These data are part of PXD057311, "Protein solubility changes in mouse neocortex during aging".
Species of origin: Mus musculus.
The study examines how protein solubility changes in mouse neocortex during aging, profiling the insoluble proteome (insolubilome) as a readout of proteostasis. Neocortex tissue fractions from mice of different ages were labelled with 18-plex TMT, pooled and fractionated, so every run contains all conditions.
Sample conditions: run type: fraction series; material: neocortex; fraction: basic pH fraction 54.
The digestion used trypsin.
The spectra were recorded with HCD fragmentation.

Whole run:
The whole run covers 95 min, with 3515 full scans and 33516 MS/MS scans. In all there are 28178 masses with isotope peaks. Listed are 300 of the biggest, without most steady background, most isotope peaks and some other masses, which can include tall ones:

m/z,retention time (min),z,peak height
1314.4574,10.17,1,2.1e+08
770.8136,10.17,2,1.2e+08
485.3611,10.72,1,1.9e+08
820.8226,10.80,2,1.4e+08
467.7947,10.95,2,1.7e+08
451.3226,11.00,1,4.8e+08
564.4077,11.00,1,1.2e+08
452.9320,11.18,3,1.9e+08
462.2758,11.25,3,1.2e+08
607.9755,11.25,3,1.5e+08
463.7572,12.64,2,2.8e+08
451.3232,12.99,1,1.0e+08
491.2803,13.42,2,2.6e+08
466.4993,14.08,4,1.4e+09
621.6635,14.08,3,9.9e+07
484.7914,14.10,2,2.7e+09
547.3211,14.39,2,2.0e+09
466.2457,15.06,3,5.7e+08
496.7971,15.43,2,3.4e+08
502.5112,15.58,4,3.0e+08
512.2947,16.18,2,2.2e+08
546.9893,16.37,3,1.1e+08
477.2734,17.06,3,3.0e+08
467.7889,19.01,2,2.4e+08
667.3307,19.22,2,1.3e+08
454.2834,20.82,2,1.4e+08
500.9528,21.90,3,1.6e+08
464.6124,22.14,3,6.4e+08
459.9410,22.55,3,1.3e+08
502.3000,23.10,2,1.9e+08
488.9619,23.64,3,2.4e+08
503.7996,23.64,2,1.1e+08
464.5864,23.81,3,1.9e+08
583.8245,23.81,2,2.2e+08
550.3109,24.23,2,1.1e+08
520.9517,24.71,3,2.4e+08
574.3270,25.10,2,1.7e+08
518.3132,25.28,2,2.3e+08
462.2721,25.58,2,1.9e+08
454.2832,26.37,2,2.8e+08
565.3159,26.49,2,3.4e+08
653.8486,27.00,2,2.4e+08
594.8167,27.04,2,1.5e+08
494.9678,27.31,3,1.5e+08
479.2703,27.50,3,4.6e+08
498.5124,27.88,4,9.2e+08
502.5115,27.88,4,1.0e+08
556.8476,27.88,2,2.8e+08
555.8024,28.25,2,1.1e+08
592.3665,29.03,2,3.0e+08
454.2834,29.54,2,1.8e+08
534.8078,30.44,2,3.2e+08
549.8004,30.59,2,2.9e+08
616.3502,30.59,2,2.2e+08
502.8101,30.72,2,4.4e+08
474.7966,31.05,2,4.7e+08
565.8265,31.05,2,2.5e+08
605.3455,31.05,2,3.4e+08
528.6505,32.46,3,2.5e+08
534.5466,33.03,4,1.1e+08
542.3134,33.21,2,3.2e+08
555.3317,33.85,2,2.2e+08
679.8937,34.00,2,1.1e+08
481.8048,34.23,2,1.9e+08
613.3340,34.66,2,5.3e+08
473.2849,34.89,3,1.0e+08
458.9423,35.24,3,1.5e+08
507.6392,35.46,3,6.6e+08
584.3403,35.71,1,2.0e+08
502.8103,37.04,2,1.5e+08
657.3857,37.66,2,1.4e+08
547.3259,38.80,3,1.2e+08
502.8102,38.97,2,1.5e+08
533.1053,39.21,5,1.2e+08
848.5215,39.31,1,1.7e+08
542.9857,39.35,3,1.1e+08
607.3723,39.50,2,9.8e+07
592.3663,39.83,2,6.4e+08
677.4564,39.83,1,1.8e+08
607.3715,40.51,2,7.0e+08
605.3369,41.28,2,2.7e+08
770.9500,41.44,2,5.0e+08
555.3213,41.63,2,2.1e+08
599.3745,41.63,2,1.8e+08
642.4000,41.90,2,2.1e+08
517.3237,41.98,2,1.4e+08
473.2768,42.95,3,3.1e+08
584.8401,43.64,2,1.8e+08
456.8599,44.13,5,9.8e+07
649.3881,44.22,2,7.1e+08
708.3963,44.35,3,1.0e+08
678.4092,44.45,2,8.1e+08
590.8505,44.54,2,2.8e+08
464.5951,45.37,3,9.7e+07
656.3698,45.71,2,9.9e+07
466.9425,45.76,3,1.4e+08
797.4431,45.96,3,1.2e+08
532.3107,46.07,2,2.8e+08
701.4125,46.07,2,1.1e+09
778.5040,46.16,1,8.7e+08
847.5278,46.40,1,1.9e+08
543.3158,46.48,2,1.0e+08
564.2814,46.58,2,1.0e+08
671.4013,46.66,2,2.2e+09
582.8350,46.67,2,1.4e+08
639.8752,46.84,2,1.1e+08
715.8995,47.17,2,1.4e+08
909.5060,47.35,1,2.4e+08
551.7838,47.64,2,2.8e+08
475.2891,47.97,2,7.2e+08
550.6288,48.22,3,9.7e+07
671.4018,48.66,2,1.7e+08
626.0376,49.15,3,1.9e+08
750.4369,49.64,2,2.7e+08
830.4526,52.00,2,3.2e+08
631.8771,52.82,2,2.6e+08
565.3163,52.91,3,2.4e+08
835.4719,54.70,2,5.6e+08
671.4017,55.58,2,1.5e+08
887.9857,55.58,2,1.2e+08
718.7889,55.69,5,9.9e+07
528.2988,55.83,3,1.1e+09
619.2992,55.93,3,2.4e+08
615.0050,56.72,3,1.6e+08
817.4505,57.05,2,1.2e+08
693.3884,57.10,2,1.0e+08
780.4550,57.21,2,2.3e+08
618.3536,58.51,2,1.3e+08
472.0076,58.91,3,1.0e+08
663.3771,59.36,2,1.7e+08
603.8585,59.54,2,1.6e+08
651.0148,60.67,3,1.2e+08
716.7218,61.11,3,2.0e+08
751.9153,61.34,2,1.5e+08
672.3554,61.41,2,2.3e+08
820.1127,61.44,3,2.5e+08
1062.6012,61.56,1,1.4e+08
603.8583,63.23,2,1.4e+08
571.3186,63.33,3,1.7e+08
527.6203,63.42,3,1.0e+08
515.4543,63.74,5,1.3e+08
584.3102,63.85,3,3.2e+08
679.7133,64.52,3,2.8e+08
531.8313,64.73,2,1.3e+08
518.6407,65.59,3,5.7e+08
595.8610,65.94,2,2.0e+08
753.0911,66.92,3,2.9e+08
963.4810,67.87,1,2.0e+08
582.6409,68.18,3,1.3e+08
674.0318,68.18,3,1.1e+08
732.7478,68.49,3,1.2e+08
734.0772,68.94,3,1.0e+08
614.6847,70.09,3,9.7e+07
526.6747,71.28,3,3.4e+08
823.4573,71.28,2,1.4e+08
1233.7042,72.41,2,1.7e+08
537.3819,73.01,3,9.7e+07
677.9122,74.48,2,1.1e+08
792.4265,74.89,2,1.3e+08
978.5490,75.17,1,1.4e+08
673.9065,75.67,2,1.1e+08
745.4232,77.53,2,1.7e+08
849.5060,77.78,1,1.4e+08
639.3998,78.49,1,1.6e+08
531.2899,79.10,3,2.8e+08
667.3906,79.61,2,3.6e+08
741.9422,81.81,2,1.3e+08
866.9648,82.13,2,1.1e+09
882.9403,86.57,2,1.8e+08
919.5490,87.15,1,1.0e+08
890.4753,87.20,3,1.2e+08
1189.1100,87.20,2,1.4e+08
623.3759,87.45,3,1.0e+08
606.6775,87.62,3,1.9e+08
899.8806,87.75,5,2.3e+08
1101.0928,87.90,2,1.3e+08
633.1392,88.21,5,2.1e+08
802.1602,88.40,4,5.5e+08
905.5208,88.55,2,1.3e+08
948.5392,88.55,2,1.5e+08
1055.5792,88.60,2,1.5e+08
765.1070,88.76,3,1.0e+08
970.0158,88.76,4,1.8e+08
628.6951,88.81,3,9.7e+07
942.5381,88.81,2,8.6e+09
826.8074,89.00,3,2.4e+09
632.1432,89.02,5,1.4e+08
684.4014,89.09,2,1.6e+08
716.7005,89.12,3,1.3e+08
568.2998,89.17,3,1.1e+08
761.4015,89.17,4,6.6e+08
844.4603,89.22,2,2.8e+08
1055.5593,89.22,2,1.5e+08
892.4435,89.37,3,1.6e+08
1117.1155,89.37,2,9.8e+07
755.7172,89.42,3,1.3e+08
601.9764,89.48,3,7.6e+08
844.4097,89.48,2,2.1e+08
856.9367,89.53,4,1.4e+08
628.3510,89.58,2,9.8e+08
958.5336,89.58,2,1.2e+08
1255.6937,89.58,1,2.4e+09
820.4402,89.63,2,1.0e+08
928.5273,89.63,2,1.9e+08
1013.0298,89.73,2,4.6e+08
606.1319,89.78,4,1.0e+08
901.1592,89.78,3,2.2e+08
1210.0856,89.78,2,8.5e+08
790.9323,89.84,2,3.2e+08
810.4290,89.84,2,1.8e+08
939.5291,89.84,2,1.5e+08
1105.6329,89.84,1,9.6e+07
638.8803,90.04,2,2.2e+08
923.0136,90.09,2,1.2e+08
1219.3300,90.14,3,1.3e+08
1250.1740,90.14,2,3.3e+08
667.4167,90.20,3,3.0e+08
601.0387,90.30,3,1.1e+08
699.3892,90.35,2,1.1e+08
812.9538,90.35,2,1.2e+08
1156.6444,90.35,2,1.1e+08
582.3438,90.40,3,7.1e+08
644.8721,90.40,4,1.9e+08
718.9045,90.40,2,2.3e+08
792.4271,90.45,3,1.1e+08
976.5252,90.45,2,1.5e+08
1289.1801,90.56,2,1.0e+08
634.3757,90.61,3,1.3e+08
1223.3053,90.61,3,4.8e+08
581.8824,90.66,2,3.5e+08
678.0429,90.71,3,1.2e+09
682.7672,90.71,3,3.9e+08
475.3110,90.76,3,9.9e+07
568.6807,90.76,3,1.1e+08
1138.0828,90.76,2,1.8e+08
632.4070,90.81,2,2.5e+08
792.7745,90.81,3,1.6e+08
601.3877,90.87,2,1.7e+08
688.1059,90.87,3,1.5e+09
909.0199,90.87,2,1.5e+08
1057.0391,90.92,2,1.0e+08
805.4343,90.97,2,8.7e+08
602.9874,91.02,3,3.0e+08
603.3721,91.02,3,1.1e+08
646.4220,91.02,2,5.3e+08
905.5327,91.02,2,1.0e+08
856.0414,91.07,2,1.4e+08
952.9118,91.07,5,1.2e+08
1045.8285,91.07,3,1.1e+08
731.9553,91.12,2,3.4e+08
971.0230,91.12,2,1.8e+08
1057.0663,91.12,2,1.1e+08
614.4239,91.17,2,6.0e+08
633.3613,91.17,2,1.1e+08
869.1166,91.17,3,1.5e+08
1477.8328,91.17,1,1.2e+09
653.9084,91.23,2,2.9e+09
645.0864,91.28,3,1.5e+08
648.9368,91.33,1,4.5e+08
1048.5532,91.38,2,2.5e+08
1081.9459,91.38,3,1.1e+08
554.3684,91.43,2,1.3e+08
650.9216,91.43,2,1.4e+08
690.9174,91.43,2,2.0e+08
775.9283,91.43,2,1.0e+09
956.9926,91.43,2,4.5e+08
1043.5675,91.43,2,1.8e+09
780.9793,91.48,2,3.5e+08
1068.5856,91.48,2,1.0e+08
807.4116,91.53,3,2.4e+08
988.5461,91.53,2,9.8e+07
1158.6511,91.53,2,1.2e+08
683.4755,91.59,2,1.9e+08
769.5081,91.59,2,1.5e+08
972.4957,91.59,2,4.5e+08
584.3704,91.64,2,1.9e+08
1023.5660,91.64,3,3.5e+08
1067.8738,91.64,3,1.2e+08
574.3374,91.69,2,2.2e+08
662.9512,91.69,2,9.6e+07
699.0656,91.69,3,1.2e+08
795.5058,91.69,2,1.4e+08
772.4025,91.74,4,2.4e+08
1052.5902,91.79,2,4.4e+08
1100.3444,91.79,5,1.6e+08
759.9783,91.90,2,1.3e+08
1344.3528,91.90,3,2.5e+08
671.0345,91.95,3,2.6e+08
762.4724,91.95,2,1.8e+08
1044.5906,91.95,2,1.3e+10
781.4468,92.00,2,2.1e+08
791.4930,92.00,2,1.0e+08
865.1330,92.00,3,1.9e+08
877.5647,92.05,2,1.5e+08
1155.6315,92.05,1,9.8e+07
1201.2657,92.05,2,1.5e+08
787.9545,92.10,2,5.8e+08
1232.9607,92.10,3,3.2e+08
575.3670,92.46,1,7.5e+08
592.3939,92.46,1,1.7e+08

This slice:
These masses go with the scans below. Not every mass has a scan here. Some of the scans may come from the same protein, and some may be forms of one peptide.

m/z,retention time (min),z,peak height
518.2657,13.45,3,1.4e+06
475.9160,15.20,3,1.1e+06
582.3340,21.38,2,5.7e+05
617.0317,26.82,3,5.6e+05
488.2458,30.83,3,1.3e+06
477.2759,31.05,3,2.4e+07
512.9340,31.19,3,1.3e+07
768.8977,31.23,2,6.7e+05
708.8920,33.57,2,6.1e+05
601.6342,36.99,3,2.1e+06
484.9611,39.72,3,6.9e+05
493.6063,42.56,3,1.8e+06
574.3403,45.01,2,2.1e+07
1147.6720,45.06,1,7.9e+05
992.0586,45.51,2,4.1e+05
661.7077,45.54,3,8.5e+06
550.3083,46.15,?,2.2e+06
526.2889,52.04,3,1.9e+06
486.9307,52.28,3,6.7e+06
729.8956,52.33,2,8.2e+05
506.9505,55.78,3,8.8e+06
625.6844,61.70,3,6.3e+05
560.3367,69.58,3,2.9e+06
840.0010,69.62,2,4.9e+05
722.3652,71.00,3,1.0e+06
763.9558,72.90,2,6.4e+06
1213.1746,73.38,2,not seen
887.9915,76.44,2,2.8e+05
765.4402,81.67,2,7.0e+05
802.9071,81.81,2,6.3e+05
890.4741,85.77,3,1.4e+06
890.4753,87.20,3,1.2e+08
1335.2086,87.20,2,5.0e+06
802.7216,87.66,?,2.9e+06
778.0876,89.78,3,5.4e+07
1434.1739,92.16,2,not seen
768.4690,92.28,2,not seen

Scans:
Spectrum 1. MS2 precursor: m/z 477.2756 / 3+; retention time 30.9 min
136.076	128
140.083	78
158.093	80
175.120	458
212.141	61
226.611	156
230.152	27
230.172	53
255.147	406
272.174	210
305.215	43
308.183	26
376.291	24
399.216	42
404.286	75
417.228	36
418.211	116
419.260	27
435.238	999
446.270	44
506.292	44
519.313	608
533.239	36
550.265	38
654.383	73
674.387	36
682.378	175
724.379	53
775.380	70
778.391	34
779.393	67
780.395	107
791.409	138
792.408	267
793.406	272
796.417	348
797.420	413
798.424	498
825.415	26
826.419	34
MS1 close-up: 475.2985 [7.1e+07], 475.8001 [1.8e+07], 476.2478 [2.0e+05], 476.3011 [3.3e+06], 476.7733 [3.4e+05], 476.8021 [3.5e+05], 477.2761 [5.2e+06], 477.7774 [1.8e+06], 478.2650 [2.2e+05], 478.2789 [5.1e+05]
Labelled peaks: y1 175.120; y1-NH3 158.093; y4 446.270; b2 506.292; intact tag 305.215; y6 674.387; b1 419.260
Top candidate: [TMTpro]-NSHIVEASIR
Reliability: tentative
Protein: G protein-activated inward rectifier potassium channel 4 (Kcnj5, P48545) (or a close relative), if the peptide is right

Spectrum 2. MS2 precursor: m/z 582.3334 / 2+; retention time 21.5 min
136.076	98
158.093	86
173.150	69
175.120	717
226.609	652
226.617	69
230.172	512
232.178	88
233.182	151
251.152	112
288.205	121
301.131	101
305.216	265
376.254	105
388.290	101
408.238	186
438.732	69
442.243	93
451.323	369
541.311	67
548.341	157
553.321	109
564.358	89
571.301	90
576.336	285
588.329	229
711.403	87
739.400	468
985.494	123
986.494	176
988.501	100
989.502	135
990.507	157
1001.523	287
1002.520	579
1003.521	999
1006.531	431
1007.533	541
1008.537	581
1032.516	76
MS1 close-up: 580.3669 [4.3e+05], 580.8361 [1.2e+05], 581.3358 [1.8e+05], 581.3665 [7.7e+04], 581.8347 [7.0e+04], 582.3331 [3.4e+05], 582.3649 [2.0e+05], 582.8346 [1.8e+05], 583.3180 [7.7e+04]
Labelled peaks: y1 175.120; b4 739.400; b3 576.336; intact tag 305.216; y4 588.329; y3-NH3 408.238; a3 548.341; y2 288.205; b1 376.254; imm(Y) 136.076; y4-NH3 571.301; a4 711.403; y1-NH3 158.093; b5 2+ 438.732
Top candidate: [TMTpro]-AAEYHLR
Reliability: firm
Protein: G-protein-signaling modulator 1 (Gpsm1, Q6IR34)

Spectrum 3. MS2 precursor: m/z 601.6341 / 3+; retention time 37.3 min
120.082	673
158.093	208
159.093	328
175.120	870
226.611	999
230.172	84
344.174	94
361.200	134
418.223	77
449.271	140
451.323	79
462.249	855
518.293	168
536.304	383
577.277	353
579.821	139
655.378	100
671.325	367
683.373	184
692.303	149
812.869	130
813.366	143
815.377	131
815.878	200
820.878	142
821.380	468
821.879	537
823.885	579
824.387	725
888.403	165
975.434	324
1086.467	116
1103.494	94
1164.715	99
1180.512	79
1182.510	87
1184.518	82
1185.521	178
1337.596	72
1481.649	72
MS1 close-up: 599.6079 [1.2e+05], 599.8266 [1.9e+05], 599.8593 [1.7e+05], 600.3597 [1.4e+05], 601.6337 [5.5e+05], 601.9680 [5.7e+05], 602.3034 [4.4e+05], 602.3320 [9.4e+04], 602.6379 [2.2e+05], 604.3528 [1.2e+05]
Labelled peaks: y1 175.120; y3 462.249; imm(F) 120.082; b3 536.304; b10 2+ 671.325; y4 577.277; imm(W) 159.093; y8-NH3 975.434; y1-NH3 158.093; b4 683.373; b3-H2O 518.293; y7-NH3 888.403; y5 692.303; b2 449.271; y2 361.200; a4 655.378; y2-NH3 344.174; y9-NH3 1103.494; y11-NH3 1337.596
Top candidate: [TMTpro]-GSSFQSGRDDTWR
Reliability: firm
Protein: Exocyst complex component 2 (Exoc2, Q9D4H1)

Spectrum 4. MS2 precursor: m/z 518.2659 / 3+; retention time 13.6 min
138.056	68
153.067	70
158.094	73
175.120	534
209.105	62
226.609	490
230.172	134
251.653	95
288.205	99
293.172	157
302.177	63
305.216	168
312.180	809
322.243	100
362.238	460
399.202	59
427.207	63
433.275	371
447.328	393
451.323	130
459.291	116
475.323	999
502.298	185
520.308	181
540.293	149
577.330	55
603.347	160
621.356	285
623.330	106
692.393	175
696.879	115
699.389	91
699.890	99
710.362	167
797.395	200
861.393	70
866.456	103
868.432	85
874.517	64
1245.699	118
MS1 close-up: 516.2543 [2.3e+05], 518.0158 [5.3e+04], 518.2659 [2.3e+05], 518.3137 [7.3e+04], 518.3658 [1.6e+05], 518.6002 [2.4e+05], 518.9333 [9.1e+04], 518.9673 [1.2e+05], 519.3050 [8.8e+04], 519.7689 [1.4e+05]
Labelled peaks: y2 312.180; y1 175.120; b1 433.275; b3 621.356; y7-CH4SO 797.395; b2-H2O 502.298; b2 520.308; b4 692.393; intact tag 305.216; y6-CH4SO 710.362; b3-H2O 603.347; y4 540.293; y5-CH4SO 623.330; b6 866.456; y8-CH4SO 868.432; y1-NH3 158.094; y7 861.393; y3 427.207
Top candidate: [TMTpro]-QSTASSM[Oxidation]LDHR
Reliability: firm
Protein: Amyloid-beta A4 precursor protein-binding family A member 2 (Apba2, P98084)

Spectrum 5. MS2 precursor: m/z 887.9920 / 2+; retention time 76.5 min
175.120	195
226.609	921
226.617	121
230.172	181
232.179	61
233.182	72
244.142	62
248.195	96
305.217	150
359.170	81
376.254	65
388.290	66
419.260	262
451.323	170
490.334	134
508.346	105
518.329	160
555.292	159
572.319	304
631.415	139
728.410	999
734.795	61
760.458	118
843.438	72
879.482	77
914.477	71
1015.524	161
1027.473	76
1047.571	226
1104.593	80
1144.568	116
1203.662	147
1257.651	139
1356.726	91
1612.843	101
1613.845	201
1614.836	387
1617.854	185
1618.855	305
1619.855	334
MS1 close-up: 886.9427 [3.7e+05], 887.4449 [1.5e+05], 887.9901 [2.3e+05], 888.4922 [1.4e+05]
Labelled peaks: y7 728.410; y5 572.319; b1 419.260; b7 1047.571; y1 175.120; y10 1015.524; b2 518.329; y5-NH3 555.292; intact tag 305.217; b9 1203.662; y12 1257.651; b3 631.415; a2 490.334; b4 760.458; y11 1144.568; y13 1356.726; y3-NH3 359.170; b8 1104.593; precursor-NH3 2+ 879.482; y8 843.438; y9 914.477; y2-H2O 244.142
Top candidate: [TMTpro]-NVLETADGVPVNSR
Reliability: firm
Protein: Disco-interacting protein 2 homolog A (Dip2a, Q8BWT5)

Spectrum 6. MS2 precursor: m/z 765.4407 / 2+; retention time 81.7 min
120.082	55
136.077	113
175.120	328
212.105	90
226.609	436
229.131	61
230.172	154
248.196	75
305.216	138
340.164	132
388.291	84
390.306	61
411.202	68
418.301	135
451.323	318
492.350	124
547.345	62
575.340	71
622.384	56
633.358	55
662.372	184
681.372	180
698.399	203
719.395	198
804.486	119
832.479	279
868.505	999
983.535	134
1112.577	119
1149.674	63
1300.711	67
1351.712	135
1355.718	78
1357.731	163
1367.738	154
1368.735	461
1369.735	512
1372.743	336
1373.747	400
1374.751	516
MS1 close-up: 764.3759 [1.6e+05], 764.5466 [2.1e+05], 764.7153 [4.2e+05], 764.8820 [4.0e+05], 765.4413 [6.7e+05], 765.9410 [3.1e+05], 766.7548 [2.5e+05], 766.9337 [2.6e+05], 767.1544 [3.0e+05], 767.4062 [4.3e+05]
Labelled peaks: y8 868.505; y1 175.120; b5 832.479; y6 698.399; b4 719.395; b3 662.372; y6-NH3 681.372; intact tag 305.216; b1 418.301; y9 983.535; int(PNQ) 340.164; a5 804.486; y10 1112.577; int(PNQA) 411.202; b2 547.345; a1 390.306
Top candidate: [TMTpro]-LEDGIPNQALR
Reliability: firm
Protein: Cyclin-dependent kinase 20 (Cdk20, Q9JHU3)

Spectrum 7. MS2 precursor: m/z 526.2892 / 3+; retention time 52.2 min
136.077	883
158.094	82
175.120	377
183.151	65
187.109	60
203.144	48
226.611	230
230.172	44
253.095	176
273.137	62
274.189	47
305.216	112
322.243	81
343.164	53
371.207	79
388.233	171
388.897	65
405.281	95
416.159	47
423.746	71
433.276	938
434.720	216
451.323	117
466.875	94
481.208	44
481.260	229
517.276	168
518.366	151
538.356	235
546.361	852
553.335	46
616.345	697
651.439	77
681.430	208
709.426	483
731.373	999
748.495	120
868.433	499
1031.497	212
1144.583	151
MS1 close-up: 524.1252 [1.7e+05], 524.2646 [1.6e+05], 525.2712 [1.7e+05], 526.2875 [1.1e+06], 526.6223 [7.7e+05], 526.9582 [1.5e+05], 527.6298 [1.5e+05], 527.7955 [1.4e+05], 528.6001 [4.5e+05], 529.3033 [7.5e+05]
Labelled peaks: y6 731.373; b1 433.276; imm(Y) 136.077; b2 546.361; y5 616.345; y7 868.433; b3 709.426; y1 175.120; b5 2+ 481.260; y7 2+ 434.720; y8 1031.497; a3 681.430; int(HD) 253.095; y3 388.233; y4 517.276; a2 518.366; y9 1144.583; intact tag 305.216; a1 405.281; y1-NH3 158.094; y3-NH3 371.207; b4 2+ 423.746; int(VEN) 343.164; int(YHD) 416.159; y2 274.189; int(HDVE) 481.208
Top candidate: [TMTpro]-QLYHDVENVR
Reliability: firm
Protein: ELMO domain-containing protein 2 (Elmod2, Q8BGF6)

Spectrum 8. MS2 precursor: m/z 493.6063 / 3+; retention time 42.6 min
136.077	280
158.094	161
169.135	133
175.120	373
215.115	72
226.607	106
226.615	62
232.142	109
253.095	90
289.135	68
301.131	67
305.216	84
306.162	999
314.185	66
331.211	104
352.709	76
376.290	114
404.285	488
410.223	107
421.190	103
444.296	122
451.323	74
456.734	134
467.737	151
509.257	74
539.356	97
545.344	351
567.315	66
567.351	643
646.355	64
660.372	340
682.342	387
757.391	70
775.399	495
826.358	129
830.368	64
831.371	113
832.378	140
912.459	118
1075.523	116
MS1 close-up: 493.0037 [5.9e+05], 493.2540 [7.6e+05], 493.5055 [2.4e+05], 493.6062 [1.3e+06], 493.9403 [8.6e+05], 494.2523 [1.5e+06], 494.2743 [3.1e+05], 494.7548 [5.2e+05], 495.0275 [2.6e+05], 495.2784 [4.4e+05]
Labelled peaks: b2 567.351; y7 775.399; b1 404.285; y1 175.120; y5 545.344; y6 660.372; imm(Y) 136.077; y1-NH3 158.094; b5 2+ 467.737; y8 2+ 456.734; y4 444.296; y8 912.459; y9 1075.523; a1 376.290; y2 232.142; b4 2+ 410.223; y3 331.211; a2 539.356; int(HD) 253.095; intact tag 305.216; b3 2+ 352.709; b6-H2O 2+ 509.257; y2-NH3 215.115; y7-H2O 757.391; int(YH) 301.131; y3-NH3 314.185
Top candidate: [TMTpro]-VYHDDTLVGR
Reliability: firm
Protein: NHS-like protein 3 (Nhsl3, A2A7S8)

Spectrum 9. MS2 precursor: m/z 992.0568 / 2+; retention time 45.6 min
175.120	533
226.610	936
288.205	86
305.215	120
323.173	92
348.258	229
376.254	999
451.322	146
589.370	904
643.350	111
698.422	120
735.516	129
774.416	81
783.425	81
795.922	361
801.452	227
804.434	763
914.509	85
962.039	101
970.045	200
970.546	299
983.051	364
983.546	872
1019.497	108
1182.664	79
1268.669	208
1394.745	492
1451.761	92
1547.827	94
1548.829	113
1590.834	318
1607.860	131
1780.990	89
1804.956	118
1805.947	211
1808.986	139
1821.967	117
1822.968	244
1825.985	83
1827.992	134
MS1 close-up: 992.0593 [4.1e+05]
Labelled peaks: b1 376.254; y5 589.370; precursor-NH3 2+ 983.546; y15 2+ 804.434; y1 175.120; b11 1394.745; precursor-H2O 2+ 983.051; y15-NH3 2+ 795.922; y15-NH3 1590.834; a1 348.258; y7 801.452; y12-NH3 1268.669; b15 1808.986; y15 1607.860; intact tag 305.215; b4 698.422; y12 2+ 643.350; int(PPQ) 323.173; a15 1780.990; y2 288.205; b9 1182.664
Top candidate: [TMTpro]-APPQPSGSRPDTVTLR
Reliability: good
Protein: Rho GTPase-activating protein 33 (Arhgap33, Q80YF9)

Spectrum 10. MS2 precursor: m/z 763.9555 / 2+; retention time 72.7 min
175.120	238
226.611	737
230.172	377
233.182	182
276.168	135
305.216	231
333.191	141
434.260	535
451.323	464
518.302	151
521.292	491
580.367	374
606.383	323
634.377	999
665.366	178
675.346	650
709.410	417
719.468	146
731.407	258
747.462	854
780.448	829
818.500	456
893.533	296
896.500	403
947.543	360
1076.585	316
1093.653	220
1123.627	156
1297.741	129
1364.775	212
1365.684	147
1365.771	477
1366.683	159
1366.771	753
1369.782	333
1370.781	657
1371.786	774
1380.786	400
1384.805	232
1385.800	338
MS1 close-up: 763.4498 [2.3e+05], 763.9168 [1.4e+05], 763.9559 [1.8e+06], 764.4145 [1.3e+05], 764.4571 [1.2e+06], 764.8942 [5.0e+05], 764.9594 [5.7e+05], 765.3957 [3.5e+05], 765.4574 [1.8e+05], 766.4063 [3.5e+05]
Labelled peaks: b3 634.377; b4 747.462; y4 780.448; b1 434.260; b2 521.292; y1 451.323; b5 818.500; y3 709.410; y2 580.367; b6 947.543; a3 606.383; b7 1076.585; y5 893.533; intact tag 305.216; y7 1093.653; a4 719.468
Top candidate: [TMTpro]-ESLIAEEK[TMTpro]
Reliability: firm
Protein: Phospholipid phosphatase-related protein type 1 (Plppr1, Q8BFZ2)

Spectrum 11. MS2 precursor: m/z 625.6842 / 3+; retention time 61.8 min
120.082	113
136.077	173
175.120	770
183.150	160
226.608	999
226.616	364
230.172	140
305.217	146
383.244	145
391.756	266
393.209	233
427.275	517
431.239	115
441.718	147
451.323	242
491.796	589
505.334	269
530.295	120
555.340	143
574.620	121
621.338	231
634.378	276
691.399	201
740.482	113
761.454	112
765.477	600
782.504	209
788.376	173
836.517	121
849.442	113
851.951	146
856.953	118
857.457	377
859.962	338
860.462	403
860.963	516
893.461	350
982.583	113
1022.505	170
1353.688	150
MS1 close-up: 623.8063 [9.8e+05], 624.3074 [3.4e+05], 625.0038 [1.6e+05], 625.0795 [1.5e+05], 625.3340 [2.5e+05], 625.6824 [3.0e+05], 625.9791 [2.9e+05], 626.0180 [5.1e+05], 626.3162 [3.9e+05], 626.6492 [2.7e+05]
Labelled peaks: y1 175.120; y6-NH3 765.477; y8 2+ 491.796; y7 2+ 427.275; b6 893.461; b3 634.378; b2 505.334; y6 2+ 391.756; y11 2+ 621.338; y6 782.504; b4 691.399; b7 1022.505; y12-NH3 1353.688; intact tag 305.217; y6-NH3 2+ 383.244; y4-NH3 555.340; y7-NH3 836.517; y8 982.583
Top candidate: [TMTpro]-SLEGSDEAPLLQRR
Reliability: firm
Protein: Dystrophin (Dmd, P11531)

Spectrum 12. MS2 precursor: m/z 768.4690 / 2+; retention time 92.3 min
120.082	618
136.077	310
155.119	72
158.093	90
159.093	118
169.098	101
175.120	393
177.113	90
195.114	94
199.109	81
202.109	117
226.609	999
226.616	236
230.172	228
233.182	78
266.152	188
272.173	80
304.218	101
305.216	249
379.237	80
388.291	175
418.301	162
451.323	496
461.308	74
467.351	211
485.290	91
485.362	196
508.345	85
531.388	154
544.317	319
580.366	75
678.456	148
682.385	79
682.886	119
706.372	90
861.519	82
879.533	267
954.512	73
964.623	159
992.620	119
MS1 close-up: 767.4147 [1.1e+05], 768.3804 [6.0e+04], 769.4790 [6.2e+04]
Labelled peaks: imm(F) 120.082; y5 544.317; b6 879.533; intact tag 305.216; int(PPA) 266.152; b1 418.301; a7 964.623; b2 531.388; b3 678.456; b7 992.620; b6-H2O 861.519; int(LPPA) 379.237
Top candidate: [TMTpro]-LLFGSGLPPALF
Reliability: fair
Protein: Proteasome assembly chaperone 2 (Psmg2, Q9EST4), if the peptide is right

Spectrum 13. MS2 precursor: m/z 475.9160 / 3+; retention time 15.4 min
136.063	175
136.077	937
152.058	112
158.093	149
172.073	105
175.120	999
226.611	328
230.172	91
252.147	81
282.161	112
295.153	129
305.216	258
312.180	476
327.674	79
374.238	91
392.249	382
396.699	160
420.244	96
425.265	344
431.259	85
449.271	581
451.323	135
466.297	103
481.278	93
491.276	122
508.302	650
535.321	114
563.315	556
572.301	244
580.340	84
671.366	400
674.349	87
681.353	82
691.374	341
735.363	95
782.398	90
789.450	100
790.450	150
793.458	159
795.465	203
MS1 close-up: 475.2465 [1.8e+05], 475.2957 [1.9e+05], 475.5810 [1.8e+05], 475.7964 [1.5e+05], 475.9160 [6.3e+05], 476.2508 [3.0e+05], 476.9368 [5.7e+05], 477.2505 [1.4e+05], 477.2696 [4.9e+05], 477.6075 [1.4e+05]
Labelled peaks: y1 175.120; imm(Y) 136.077; y4-CH4SO 508.302; b2 449.271; b3 563.315; y2 312.180; y5-CH4SO 671.366; b1 392.249; y3 425.265; b4 691.374; intact tag 305.216; y4 572.301; y1-NH3 158.093; y2-NH3 295.153; a3 535.321; int(GN) 172.073; y5 735.363; b4-NH3 674.349; b2-H2O 431.259
Top candidate: [TMTpro]-SGNQYM[Oxidation]LHR
Reliability: firm
Protein: Kininogen-1 (Kng1, O08677)

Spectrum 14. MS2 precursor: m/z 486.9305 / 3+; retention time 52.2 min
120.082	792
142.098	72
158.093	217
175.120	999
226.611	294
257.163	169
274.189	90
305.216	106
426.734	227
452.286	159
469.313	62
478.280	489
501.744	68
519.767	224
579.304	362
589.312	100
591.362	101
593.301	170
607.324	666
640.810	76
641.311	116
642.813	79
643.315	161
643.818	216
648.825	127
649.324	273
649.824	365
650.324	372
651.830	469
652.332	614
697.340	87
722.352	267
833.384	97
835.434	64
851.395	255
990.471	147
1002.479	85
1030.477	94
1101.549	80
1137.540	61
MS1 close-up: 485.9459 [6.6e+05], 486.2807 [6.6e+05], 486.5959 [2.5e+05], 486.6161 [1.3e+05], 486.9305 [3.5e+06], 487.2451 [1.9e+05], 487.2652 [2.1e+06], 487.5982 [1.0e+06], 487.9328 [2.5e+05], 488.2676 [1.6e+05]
Labelled peaks: y1 175.120; imm(F) 120.082; y5 607.324; y4 478.280; y6 722.352; y7 851.395; b4 2+ 426.734; b6 2+ 519.767; y1-NH3 158.093; b7 2+ 593.301; y2-NH3 257.163; b1 452.286; y8-NH3 990.471; intact tag 305.216; b2-NH3 591.362; y5-H2O 589.312; y7-H2O 833.384; y2 274.189; b4-NH3 835.434
Top candidate: [TMTpro]-FREDEGFVR
Reliability: firm
Protein: Potassium voltage-gated channel subfamily A member 4 (Kcna4, Q61423)

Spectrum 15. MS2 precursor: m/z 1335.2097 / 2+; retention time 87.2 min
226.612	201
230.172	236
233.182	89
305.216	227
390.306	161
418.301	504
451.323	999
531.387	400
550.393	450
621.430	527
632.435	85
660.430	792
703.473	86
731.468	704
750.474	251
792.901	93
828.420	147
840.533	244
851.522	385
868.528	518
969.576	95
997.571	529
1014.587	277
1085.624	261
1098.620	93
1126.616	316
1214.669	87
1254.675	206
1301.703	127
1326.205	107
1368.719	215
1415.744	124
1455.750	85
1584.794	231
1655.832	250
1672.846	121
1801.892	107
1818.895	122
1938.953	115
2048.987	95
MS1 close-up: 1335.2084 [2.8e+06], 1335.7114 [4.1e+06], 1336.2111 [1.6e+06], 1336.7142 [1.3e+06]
Labelled peaks: y1 451.323; b3 660.430; b4 731.468; b6 997.571; y3 621.430; b5 868.528; b1 418.301; y2 550.393; b2 531.387; y5 851.522; b7 1126.616; y6 1014.587; y7 1085.624; y4 750.474; b12 1655.832; a5 840.533; b11 1584.794; intact tag 305.216; b9 1368.719; b8 1254.675; a1 390.306; b12 2+ 828.420; y9 1301.703; y10 1415.744; b13 1818.895; y12 1672.846; y14 1938.953; y13 1801.892; precursor-H2O 2+ 1326.205; a6 969.576; b15 2048.987; a7 1098.620; b11 2+ 792.901; y8 1214.669; a4 703.473; b10 1455.750; a3 632.435
Top candidate: [TMTpro]-LLEAHEEQNSEAYTEAVK[TMTpro]
Reliability: firm
Protein: Beta-soluble NSF attachment protein (Napb, P28663)

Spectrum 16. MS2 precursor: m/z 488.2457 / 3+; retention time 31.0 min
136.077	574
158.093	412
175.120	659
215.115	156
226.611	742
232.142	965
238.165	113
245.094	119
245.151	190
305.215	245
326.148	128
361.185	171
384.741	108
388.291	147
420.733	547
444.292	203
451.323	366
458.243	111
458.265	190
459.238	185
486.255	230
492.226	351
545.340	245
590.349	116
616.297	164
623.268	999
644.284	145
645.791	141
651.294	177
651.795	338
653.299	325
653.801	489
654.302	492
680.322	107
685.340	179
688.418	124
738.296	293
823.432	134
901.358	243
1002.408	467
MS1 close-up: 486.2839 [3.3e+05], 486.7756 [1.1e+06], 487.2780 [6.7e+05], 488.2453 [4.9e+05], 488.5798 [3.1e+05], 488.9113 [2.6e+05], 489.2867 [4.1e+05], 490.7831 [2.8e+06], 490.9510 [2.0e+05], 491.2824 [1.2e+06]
Labelled peaks: y5 623.268; y2 232.142; y1 175.120; imm(Y) 136.077; b4 2+ 420.733; y8 1002.408; y1-NH3 158.093; y4 492.226; y6 738.296; b2-NH3 545.340; intact tag 305.215; y7 901.358; b5 2+ 486.255; y3 361.185; b7 2+ 616.297; y2-NH3 215.115; b4-NH3 823.432
Top candidate: [TMTpro]-RTYDMMEGR
Reliability: firm
Protein: Nuclear receptor corepressor 2 (Ncor2, Q9WU42)

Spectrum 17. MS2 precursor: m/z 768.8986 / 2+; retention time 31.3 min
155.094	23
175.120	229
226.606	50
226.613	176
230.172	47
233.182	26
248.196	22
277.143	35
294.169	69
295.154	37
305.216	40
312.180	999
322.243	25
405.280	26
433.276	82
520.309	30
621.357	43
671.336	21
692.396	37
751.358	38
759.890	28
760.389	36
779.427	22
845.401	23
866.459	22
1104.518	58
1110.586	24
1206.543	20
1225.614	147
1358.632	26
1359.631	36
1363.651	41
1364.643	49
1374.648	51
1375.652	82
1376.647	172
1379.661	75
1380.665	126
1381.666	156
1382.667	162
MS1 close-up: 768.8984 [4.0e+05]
Relative to scan 4, the neutral mass is about 15.99 Da lighter. Recurring here: that scan's b1, b2, b3, b4, b6, y1 and y2. Moved by the same mass: scan 4's y7 to 845.401.
Labelled peaks: y2 312.180; y1 175.120; b9 1225.614; b1 433.276; y2-H2O 294.169; y10 1104.518; b3 621.357; intact tag 305.216; y2-NH3 295.154; b4 692.396; precursor-NH3 2+ 760.389; b2 520.309; precursor-H2O 2+ 759.890; a1 405.280; b8 1110.586; y7 845.401; b6 866.459; b5 779.427; y5 671.336
Top candidate: [TMTpro]-QSTASSMLDHR
Reliability: firm
Protein: Amyloid-beta A4 precursor protein-binding family A member 2 (Apba2, P98084)

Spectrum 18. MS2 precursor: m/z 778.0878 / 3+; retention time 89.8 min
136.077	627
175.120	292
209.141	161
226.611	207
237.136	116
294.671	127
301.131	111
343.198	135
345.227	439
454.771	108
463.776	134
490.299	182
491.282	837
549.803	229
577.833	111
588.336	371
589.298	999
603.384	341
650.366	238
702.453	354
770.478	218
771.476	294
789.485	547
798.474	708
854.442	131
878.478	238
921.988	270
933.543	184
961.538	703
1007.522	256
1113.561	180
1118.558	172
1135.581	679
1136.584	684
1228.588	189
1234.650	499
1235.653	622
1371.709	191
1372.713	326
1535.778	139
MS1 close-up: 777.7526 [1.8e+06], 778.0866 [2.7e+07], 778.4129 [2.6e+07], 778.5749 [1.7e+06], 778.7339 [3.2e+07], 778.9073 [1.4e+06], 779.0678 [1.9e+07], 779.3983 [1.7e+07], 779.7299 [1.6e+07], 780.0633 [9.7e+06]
Labelled peaks: b2 491.282; b5 798.474; b6 961.538; y9 iso1 1136.584; y9 1135.581; imm(Y) 136.077; y10 iso1 1235.653; y10 1234.650; b3 588.336; y1 175.120; y8 1007.522; y5 650.366; y7 878.478; b7 2+ 549.803; a5 770.478; y11 1371.709; a6 933.543; y9-NH3 1118.558; int(HV-CO) 209.141; int(HV) 237.136; int(YH) 301.131
Top candidate: [TMTpro]-GEPPLYHVQEVEAQIYR
Reliability: firm
Protein: Metaxin (Mtx3, D3YTP3)

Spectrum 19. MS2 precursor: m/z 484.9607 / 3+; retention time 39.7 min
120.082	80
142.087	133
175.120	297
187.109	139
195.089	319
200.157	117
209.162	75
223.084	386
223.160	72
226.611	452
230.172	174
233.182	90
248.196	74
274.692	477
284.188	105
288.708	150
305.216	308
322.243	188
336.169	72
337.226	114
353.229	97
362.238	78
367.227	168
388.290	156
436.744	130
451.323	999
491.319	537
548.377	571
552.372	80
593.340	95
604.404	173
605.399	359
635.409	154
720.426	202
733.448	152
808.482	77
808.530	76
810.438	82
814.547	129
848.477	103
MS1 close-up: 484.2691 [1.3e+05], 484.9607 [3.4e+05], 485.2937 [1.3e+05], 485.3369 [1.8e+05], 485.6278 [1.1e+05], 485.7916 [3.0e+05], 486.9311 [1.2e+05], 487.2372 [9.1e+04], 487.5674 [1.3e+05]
Labelled peaks: y1 451.323; y2 548.377; b2 491.319; y2 2+ 274.692; y3 605.399; intact tag 305.216; b5 848.477
Top candidate: [TMTpro]-SVEDIGPK[TMTpro]
Reliability: fair
Alternative assignments: [TMTpro]-SVEIDGPK[TMTpro] [speculative]
The order of two neighbouring residues is in doubt.
Protein: Integrin alpha-2 (Itga2, Q62469), if the peptide is right

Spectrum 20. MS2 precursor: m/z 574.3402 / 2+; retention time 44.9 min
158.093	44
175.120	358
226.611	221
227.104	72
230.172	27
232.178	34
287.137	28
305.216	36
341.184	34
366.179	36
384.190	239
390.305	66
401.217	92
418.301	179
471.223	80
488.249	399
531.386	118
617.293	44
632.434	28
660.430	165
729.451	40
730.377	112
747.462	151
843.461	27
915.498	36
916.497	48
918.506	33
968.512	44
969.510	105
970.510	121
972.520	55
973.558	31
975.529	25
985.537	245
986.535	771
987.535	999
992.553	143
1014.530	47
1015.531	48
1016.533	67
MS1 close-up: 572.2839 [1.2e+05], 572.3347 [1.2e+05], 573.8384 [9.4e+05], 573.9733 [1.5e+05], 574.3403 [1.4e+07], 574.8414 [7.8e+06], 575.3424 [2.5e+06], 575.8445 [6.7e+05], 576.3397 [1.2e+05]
Labelled peaks: y4 488.249; y1 175.120; y3-NH3 384.190; b1 418.301; b3 660.430; b4 747.462; b2 531.386; y6 730.377; y3 401.217; y4-NH3 471.223; a1 390.305; y1-NH3 158.093; y5 617.293; b4-H2O 729.451; intact tag 305.216; b6 973.558; a3 632.434; y2-NH3 287.137
Top candidate: [TMTpro]-IIESPER
Reliability: firm
Protein: Disks large-associated protein 2 (Dlgap2, Q8BJ42)

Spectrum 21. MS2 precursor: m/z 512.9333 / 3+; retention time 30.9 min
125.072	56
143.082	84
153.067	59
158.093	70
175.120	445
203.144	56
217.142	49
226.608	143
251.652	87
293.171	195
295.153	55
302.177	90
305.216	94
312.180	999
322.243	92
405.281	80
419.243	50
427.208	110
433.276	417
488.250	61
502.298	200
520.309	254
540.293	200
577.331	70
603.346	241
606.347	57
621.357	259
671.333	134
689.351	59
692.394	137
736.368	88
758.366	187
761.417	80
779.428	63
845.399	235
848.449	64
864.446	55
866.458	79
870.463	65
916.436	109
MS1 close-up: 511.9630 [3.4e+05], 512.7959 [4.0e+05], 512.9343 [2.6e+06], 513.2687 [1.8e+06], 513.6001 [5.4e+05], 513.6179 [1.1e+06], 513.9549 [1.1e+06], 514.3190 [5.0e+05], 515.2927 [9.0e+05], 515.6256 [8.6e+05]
The same neutral mass as scan 17, in a different charge state and at about the same time. The peaks in common include that scan's b3, b4, b5, b6, y1, y2, y5 and y7.
Labelled peaks: y2 312.180; y1 175.120; b1 433.276; b3 621.357; b2 520.309; b3-H2O 603.346; y7 845.399; y4 540.293; b2-H2O 502.298; y6 758.366; b4 692.394; y5 671.333; y3 427.208; y8 916.436; intact tag 305.216; b5-H2O 761.417; a1 405.281; b6 866.458; y1-NH3 158.093; b6-H2O 848.449; b5 779.428; y2-NH3 295.153
Top candidate: [TMTpro]-QSTASSMLDHR
Reliability: firm
Protein: Amyloid-beta A4 precursor protein-binding family A member 2 (Apba2, P98084)

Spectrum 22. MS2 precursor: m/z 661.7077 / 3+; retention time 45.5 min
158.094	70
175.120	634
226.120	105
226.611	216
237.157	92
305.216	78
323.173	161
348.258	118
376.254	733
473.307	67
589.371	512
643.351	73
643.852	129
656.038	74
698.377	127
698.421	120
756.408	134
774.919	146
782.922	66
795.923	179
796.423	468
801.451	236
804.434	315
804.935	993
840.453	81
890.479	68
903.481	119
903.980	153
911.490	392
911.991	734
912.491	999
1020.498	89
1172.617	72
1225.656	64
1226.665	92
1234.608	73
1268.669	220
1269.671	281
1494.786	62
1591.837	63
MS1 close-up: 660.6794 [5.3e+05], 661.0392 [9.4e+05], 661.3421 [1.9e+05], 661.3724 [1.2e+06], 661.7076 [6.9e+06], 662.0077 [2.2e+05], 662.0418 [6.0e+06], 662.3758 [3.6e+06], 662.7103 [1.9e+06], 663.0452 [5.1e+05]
The same neutral mass as scan 9, at another charge and at about the same time. Shared peaks include that scan's b1, b4, y1, y5, y7, y12 2+ and y15 2+.
Labelled peaks: b1 376.254; y1 175.120; y5 589.371; y15 2+ 804.434; y12-NH3 iso1 1269.671; y7 801.451; y12-NH3 1268.669; y15-NH3 2+ 795.923; int(PPQ) 323.173; y13-H2O 2+ 698.377; b4 698.421; a1 348.258; intact tag 305.216; precursor-NH3 3+ 656.038; y12 2+ 643.351; y1-NH3 158.094; b2 473.307
Top candidate: [TMTpro]-APPQPSGSRPDTVTLR
Reliability: good
Protein: Rho GTPase-activating protein 33 (Arhgap33, Q80YF9)

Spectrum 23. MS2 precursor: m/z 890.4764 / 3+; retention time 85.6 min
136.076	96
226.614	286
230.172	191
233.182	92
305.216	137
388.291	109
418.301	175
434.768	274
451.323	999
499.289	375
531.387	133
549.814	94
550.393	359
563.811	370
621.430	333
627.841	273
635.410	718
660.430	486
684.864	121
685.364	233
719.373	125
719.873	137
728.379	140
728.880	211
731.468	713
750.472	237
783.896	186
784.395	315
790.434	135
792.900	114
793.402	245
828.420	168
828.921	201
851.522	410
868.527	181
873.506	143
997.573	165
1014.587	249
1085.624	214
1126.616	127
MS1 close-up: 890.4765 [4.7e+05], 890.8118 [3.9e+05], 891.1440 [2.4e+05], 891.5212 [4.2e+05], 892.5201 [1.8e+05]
Same neutral mass as scan 15, in a different charge state, but 2 min earlier. Recurring here: that scan's b12 2+, y1, y2, y3, y4, y5, y6 and y7.
Labelled peaks: y1 451.323; b4 731.468; b3 660.430; y5 851.522; b6 2+ 499.289; b7 2+ 563.811; y2 550.393; y3 621.430; b11-NH3 2+ 784.395; b5 2+ 434.768; b8 2+ 627.841; y6 1014.587; y4 750.472; y7 1085.624; b10 2+ iso1 728.880; b12 2+ iso1 828.921; b11-H2O 2+ 783.896; b5 868.527; b1 418.301; b12 2+ 828.420; b6 997.573; b10 2+ 728.379; b10-NH3 2+ 719.873; intact tag 305.216; b2 531.387; b7 1126.616; b10-H2O 2+ 719.373; b9 2+ 684.864; b11 2+ 792.900; imm(Y) 136.076
Top candidate: [TMTpro]-LLEAHEEQNSEAYTEAVK[TMTpro]
Reliability: firm
Protein: Beta-soluble NSF attachment protein (Napb, P28663)

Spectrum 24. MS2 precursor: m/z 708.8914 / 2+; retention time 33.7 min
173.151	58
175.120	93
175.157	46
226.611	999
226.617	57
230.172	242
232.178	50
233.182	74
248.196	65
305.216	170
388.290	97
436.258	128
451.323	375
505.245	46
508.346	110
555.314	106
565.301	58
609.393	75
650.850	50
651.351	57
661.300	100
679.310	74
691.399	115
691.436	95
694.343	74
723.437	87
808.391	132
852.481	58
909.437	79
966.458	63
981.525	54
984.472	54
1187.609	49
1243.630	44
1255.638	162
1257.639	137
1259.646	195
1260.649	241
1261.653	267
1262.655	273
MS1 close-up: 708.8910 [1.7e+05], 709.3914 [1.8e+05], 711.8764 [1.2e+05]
Labelled peaks: y1 451.323; intact tag 305.216; b4 808.391; b1 436.258; y2 508.346; y4 723.437; b5 909.437; y3 609.393; b3 694.343; b6 966.458; y5 852.481; b2 565.301; y6 981.525
Top candidate: [TMTpro]-MEENTGK[TMTpro]
Reliability: firm
Protein: cGMP-specific 3',5'-cyclic phosphodiesterase (Pde5a, Q8CG03)

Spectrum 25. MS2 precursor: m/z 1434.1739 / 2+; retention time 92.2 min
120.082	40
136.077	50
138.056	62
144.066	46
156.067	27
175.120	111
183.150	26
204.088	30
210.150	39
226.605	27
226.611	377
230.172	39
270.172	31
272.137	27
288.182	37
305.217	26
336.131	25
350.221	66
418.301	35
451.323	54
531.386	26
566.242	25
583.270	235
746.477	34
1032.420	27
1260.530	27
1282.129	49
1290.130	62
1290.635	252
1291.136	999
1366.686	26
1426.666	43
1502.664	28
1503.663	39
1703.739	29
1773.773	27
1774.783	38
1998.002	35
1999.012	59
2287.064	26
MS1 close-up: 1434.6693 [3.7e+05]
Labelled peaks: y4 583.270; y1 175.120; y22 2+ 1290.130; imm(Y) 136.077; y2-NH3 272.137; b12 1366.686; y4-NH3 566.242
Top candidate: [Acetyl]-MDPLRAQQLAAELEVEMMADMYNR
Reliability: tentative
Protein: Mitochondrial import inner membrane translocase subunit Tim10 (Timm10, P62073), if the peptide is right

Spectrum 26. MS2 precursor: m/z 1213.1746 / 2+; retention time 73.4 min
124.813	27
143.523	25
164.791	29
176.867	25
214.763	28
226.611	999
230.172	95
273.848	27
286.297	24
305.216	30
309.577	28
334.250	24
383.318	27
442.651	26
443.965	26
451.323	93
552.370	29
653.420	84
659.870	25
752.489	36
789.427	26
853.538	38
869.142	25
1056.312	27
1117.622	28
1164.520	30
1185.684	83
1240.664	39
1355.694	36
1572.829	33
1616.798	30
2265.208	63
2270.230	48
Labelled peaks: y1 451.323; y3 653.420; b5 1185.684; y8 1240.664; y5 853.538; y9 1355.694; y4 752.489; b8 1572.829; intact tag 305.216; y2 552.370
Top candidate: [TMTpro]-GEFK[TMTpro]DEEETVTTK[TMTpro]
Reliability: firm
Protein: Clathrin interactor 1 (Clint1, Q99KN9)

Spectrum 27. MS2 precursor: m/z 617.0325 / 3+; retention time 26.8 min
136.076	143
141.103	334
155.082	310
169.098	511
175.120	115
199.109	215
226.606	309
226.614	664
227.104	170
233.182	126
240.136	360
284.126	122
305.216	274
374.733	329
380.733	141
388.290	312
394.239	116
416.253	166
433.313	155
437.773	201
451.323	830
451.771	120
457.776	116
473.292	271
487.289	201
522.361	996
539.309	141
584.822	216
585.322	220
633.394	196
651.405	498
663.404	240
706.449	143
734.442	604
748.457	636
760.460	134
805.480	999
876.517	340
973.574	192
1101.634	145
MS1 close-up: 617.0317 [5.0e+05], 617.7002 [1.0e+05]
Labelled peaks: b5 805.480; b6 876.517; intact tag 305.216; y8 2+ 487.289; y8 973.574; a1 433.313; imm(Y) 136.076; y7 2+ 451.771; b5-H2O 2+ 394.239; y1 175.120
Top candidate: [TMTpro]-RLGSSAAPIPRYTR
Reliability: good
Protein: m-AAA protease-interacting protein 1, mitochondrial (Maip1, Q8BHE8)

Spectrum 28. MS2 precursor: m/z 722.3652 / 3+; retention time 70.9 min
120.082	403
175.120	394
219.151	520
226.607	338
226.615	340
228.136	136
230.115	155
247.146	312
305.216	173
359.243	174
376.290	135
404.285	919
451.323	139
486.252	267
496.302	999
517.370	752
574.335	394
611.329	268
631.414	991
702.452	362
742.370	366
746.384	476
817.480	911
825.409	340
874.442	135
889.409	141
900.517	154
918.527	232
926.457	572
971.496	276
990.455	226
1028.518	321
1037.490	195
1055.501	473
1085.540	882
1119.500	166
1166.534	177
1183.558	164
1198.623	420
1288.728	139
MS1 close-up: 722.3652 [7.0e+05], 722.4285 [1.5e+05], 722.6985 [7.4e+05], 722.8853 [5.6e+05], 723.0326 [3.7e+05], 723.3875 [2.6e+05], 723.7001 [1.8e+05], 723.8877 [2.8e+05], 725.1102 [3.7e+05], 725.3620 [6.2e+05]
Labelled peaks: y4 496.302; b3 631.414; b1 404.285; b5 817.480; b2 517.370; y8-CH4SO 926.457; y9-CH4SO 1055.501; y1 175.120; y6 742.370; b4 702.452; y7-CH4SO 825.409; y5 611.329; b6 918.527; y8 990.455; y3 359.243; intact tag 305.216; y9 1119.500; y10-CH4SO 1183.558; int(TQ) 230.115; b6-H2O 900.517; y7 889.409; int(LN) 228.136; a1 376.290
Top candidate: [TMTpro]-VLNADTQETM[Oxidation]MDHALR
Reliability: good
Alternative assignments: [TMTpro]-VLNADTQETMM[Oxidation]DHALR [speculative]
Positional isomers that this scan does not fully resolve.
Protein: Amyloid-beta A4 precursor protein-binding family A member 2 (Apba2, P98084)

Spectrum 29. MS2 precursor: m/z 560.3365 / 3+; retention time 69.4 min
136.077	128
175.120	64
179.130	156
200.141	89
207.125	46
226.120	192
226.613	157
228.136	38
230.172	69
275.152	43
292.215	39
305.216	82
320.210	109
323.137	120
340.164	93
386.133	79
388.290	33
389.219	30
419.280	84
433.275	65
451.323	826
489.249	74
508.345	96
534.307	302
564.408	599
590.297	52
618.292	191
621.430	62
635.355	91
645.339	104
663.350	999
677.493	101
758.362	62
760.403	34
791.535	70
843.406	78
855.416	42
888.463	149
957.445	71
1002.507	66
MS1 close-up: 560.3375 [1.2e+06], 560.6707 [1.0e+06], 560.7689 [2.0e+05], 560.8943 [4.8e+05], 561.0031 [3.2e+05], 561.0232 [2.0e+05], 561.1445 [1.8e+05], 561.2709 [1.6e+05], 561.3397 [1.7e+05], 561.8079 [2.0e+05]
Labelled peaks: y1 451.323; y2 564.408; b5 888.463; y3 677.493; intact tag 305.216; y4 791.535; b6 1002.507
Top candidate: [TMTpro]-FGQNHNLLK[TMTpro]
Reliability: good
Protein: Zinc finger protein 629 (Znf629, Q6A085)

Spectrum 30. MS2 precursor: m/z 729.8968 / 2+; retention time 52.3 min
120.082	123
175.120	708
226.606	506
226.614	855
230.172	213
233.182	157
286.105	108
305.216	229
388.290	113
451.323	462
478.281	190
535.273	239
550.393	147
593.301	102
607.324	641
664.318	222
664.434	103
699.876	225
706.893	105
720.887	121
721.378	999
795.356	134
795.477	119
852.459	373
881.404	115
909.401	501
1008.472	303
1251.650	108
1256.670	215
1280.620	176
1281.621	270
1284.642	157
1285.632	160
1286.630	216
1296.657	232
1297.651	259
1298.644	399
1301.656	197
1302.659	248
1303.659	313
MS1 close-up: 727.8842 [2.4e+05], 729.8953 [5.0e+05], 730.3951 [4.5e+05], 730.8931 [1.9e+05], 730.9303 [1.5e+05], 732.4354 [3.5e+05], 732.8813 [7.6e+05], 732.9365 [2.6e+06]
The same neutral mass as scan 14, at another charge and at about the same time. Recurring here: that scan's b7 2+, y1, y4 and y5.
Labelled peaks: precursor-NH3 2+ 721.378; y1 175.120; y5 607.324; b4 852.459; intact tag 305.216; y4 478.281; imm(F) 120.082; precursor-H2O 2+ 720.887; b7 2+ 593.301
Top candidate: [TMTpro]-FREDEGFVR
Reliability: good
Protein: Potassium voltage-gated channel subfamily A member 4 (Kcna4, Q61423)

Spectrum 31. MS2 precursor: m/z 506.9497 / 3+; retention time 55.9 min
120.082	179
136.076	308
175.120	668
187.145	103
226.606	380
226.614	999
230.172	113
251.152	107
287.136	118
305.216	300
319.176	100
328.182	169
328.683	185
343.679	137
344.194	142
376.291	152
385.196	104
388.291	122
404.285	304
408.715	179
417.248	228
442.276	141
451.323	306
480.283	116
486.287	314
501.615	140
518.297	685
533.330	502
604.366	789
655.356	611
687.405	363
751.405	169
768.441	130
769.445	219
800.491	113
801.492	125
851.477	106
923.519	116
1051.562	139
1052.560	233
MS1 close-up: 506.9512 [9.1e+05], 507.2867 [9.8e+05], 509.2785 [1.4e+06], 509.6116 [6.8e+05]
Labelled peaks: b3 604.366; y4 518.297; y1 175.120; y5 655.356; b2 533.330; b4-CH4SO 687.405; b1 404.285; intact tag 305.216; y3 417.248; y5 2+ 328.182; b4 751.405; a1 376.291; y9-CH4SO 1051.562; y6 768.441; y2-NH3 287.136; b5-CH4SO 800.491; int(LH) 251.152; y7-CH4SO 851.477; y5-H2O 2+ 319.176
Top candidate: [TMTpro]-VEAM[Oxidation]LHTLER
Reliability: firm
Protein: Metabotropic glutamate receptor 5 (Grm5, Q3UVX5)

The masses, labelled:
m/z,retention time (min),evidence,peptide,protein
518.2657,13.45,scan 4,[TMTpro]-QSTASSM[Oxidation]LDHR,Apba2
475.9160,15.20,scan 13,[TMTpro]-SGNQYM[Oxidation]LHR,Kng1
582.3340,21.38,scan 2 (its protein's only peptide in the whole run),[TMTpro]-AAEYHLR,Gpsm1 (rests on one peptide)
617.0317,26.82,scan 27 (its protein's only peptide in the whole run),[TMTpro]-RLGSSAAPIPRYTR,Maip1 (rests on one peptide)
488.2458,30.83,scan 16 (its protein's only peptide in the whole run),[TMTpro]-RTYDMMEGR,Ncor2 (rests on one peptide)
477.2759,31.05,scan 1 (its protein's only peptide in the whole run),[TMTpro]-NSHIVEASIR (uncertain),"Kcnj5 (or a close relative), if the peptide is right (rests on one peptide)"
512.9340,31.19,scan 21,[TMTpro]-QSTASSMLDHR,Apba2
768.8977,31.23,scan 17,[TMTpro]-QSTASSMLDHR,Apba2
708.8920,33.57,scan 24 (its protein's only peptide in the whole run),[TMTpro]-MEENTGK[TMTpro],Pde5a (rests on one peptide)
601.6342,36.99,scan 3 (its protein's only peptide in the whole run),[TMTpro]-GSSFQSGRDDTWR,Exoc2 (rests on one peptide)
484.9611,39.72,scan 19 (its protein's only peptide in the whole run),[TMTpro]-SVEDIGPK[TMTpro] (uncertain),"Itga2, if the peptide is right (rests on one peptide)"
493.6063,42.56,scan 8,[TMTpro]-VYHDDTLVGR,Nhsl3
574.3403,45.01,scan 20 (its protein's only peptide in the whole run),[TMTpro]-IIESPER,Dlgap2 (rests on one peptide)
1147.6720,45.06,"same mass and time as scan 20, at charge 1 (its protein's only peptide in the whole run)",[TMTpro]-IIESPER,Dlgap2 (rests on one peptide)
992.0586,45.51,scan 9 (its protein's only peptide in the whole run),[TMTpro]-APPQPSGSRPDTVTLR,Arhgap33 (rests on one peptide)
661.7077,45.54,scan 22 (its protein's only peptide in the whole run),[TMTpro]-APPQPSGSRPDTVTLR,Arhgap33 (rests on one peptide)
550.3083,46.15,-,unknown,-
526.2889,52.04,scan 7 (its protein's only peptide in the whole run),[TMTpro]-QLYHDVENVR,Elmod2 (rests on one peptide)
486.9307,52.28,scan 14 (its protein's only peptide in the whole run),[TMTpro]-FREDEGFVR,Kcna4 (rests on one peptide)
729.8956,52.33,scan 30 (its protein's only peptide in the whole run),[TMTpro]-FREDEGFVR,Kcna4 (rests on one peptide)
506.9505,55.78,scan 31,[TMTpro]-VEAM[Oxidation]LHTLER,Grm5
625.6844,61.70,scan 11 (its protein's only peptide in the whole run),[TMTpro]-SLEGSDEAPLLQRR,Dmd (rests on one peptide)
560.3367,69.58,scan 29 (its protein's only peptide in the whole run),[TMTpro]-FGQNHNLLK[TMTpro],Znf629 (rests on one peptide)
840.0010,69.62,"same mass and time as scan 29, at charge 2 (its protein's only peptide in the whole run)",[TMTpro]-FGQNHNLLK[TMTpro],Znf629 (rests on one peptide)
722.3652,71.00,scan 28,[TMTpro]-VLNADTQETM[Oxidation]MDHALR (site uncertain),Apba2
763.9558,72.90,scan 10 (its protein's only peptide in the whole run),[TMTpro]-ESLIAEEK[TMTpro],Plppr1 (rests on one peptide)
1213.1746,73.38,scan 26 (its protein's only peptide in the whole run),[TMTpro]-GEFK[TMTpro]DEEETVTTK[TMTpro],Clint1 (rests on one peptide)
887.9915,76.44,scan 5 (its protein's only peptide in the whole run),[TMTpro]-NVLETADGVPVNSR,Dip2a (rests on one peptide)
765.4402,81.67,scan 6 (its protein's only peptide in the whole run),[TMTpro]-LEDGIPNQALR,Cdk20 (rests on one peptide)
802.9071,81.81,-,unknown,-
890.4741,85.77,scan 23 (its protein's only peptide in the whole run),[TMTpro]-LLEAHEEQNSEAYTEAVK[TMTpro],Napb (rests on one peptide)
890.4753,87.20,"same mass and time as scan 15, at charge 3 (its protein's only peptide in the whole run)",[TMTpro]-LLEAHEEQNSEAYTEAVK[TMTpro],Napb (rests on one peptide)
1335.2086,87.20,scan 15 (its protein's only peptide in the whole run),[TMTpro]-LLEAHEEQNSEAYTEAVK[TMTpro],Napb (rests on one peptide)
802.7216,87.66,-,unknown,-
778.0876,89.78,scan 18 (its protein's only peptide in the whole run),[TMTpro]-GEPPLYHVQEVEAQIYR,Mtx3 (rests on one peptide)
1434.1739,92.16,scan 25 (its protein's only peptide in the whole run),[Acetyl]-MDPLRAQQLAAELEVEMMADMYNR (uncertain),"Timm10, if the peptide is right (rests on one peptide)"
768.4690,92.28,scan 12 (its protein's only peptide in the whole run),[TMTpro]-LLFGSGLPPALF (uncertain),"Psmg2, if the peptide is right (rests on one peptide)"

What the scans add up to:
- Scans 4, 17, 21 and 28: 2 peptides of Amyloid-beta A4 precursor protein-binding family A member 2 (Apba2, P98084). These scans cover residues 7-17 and 441-456 of its 750 residues.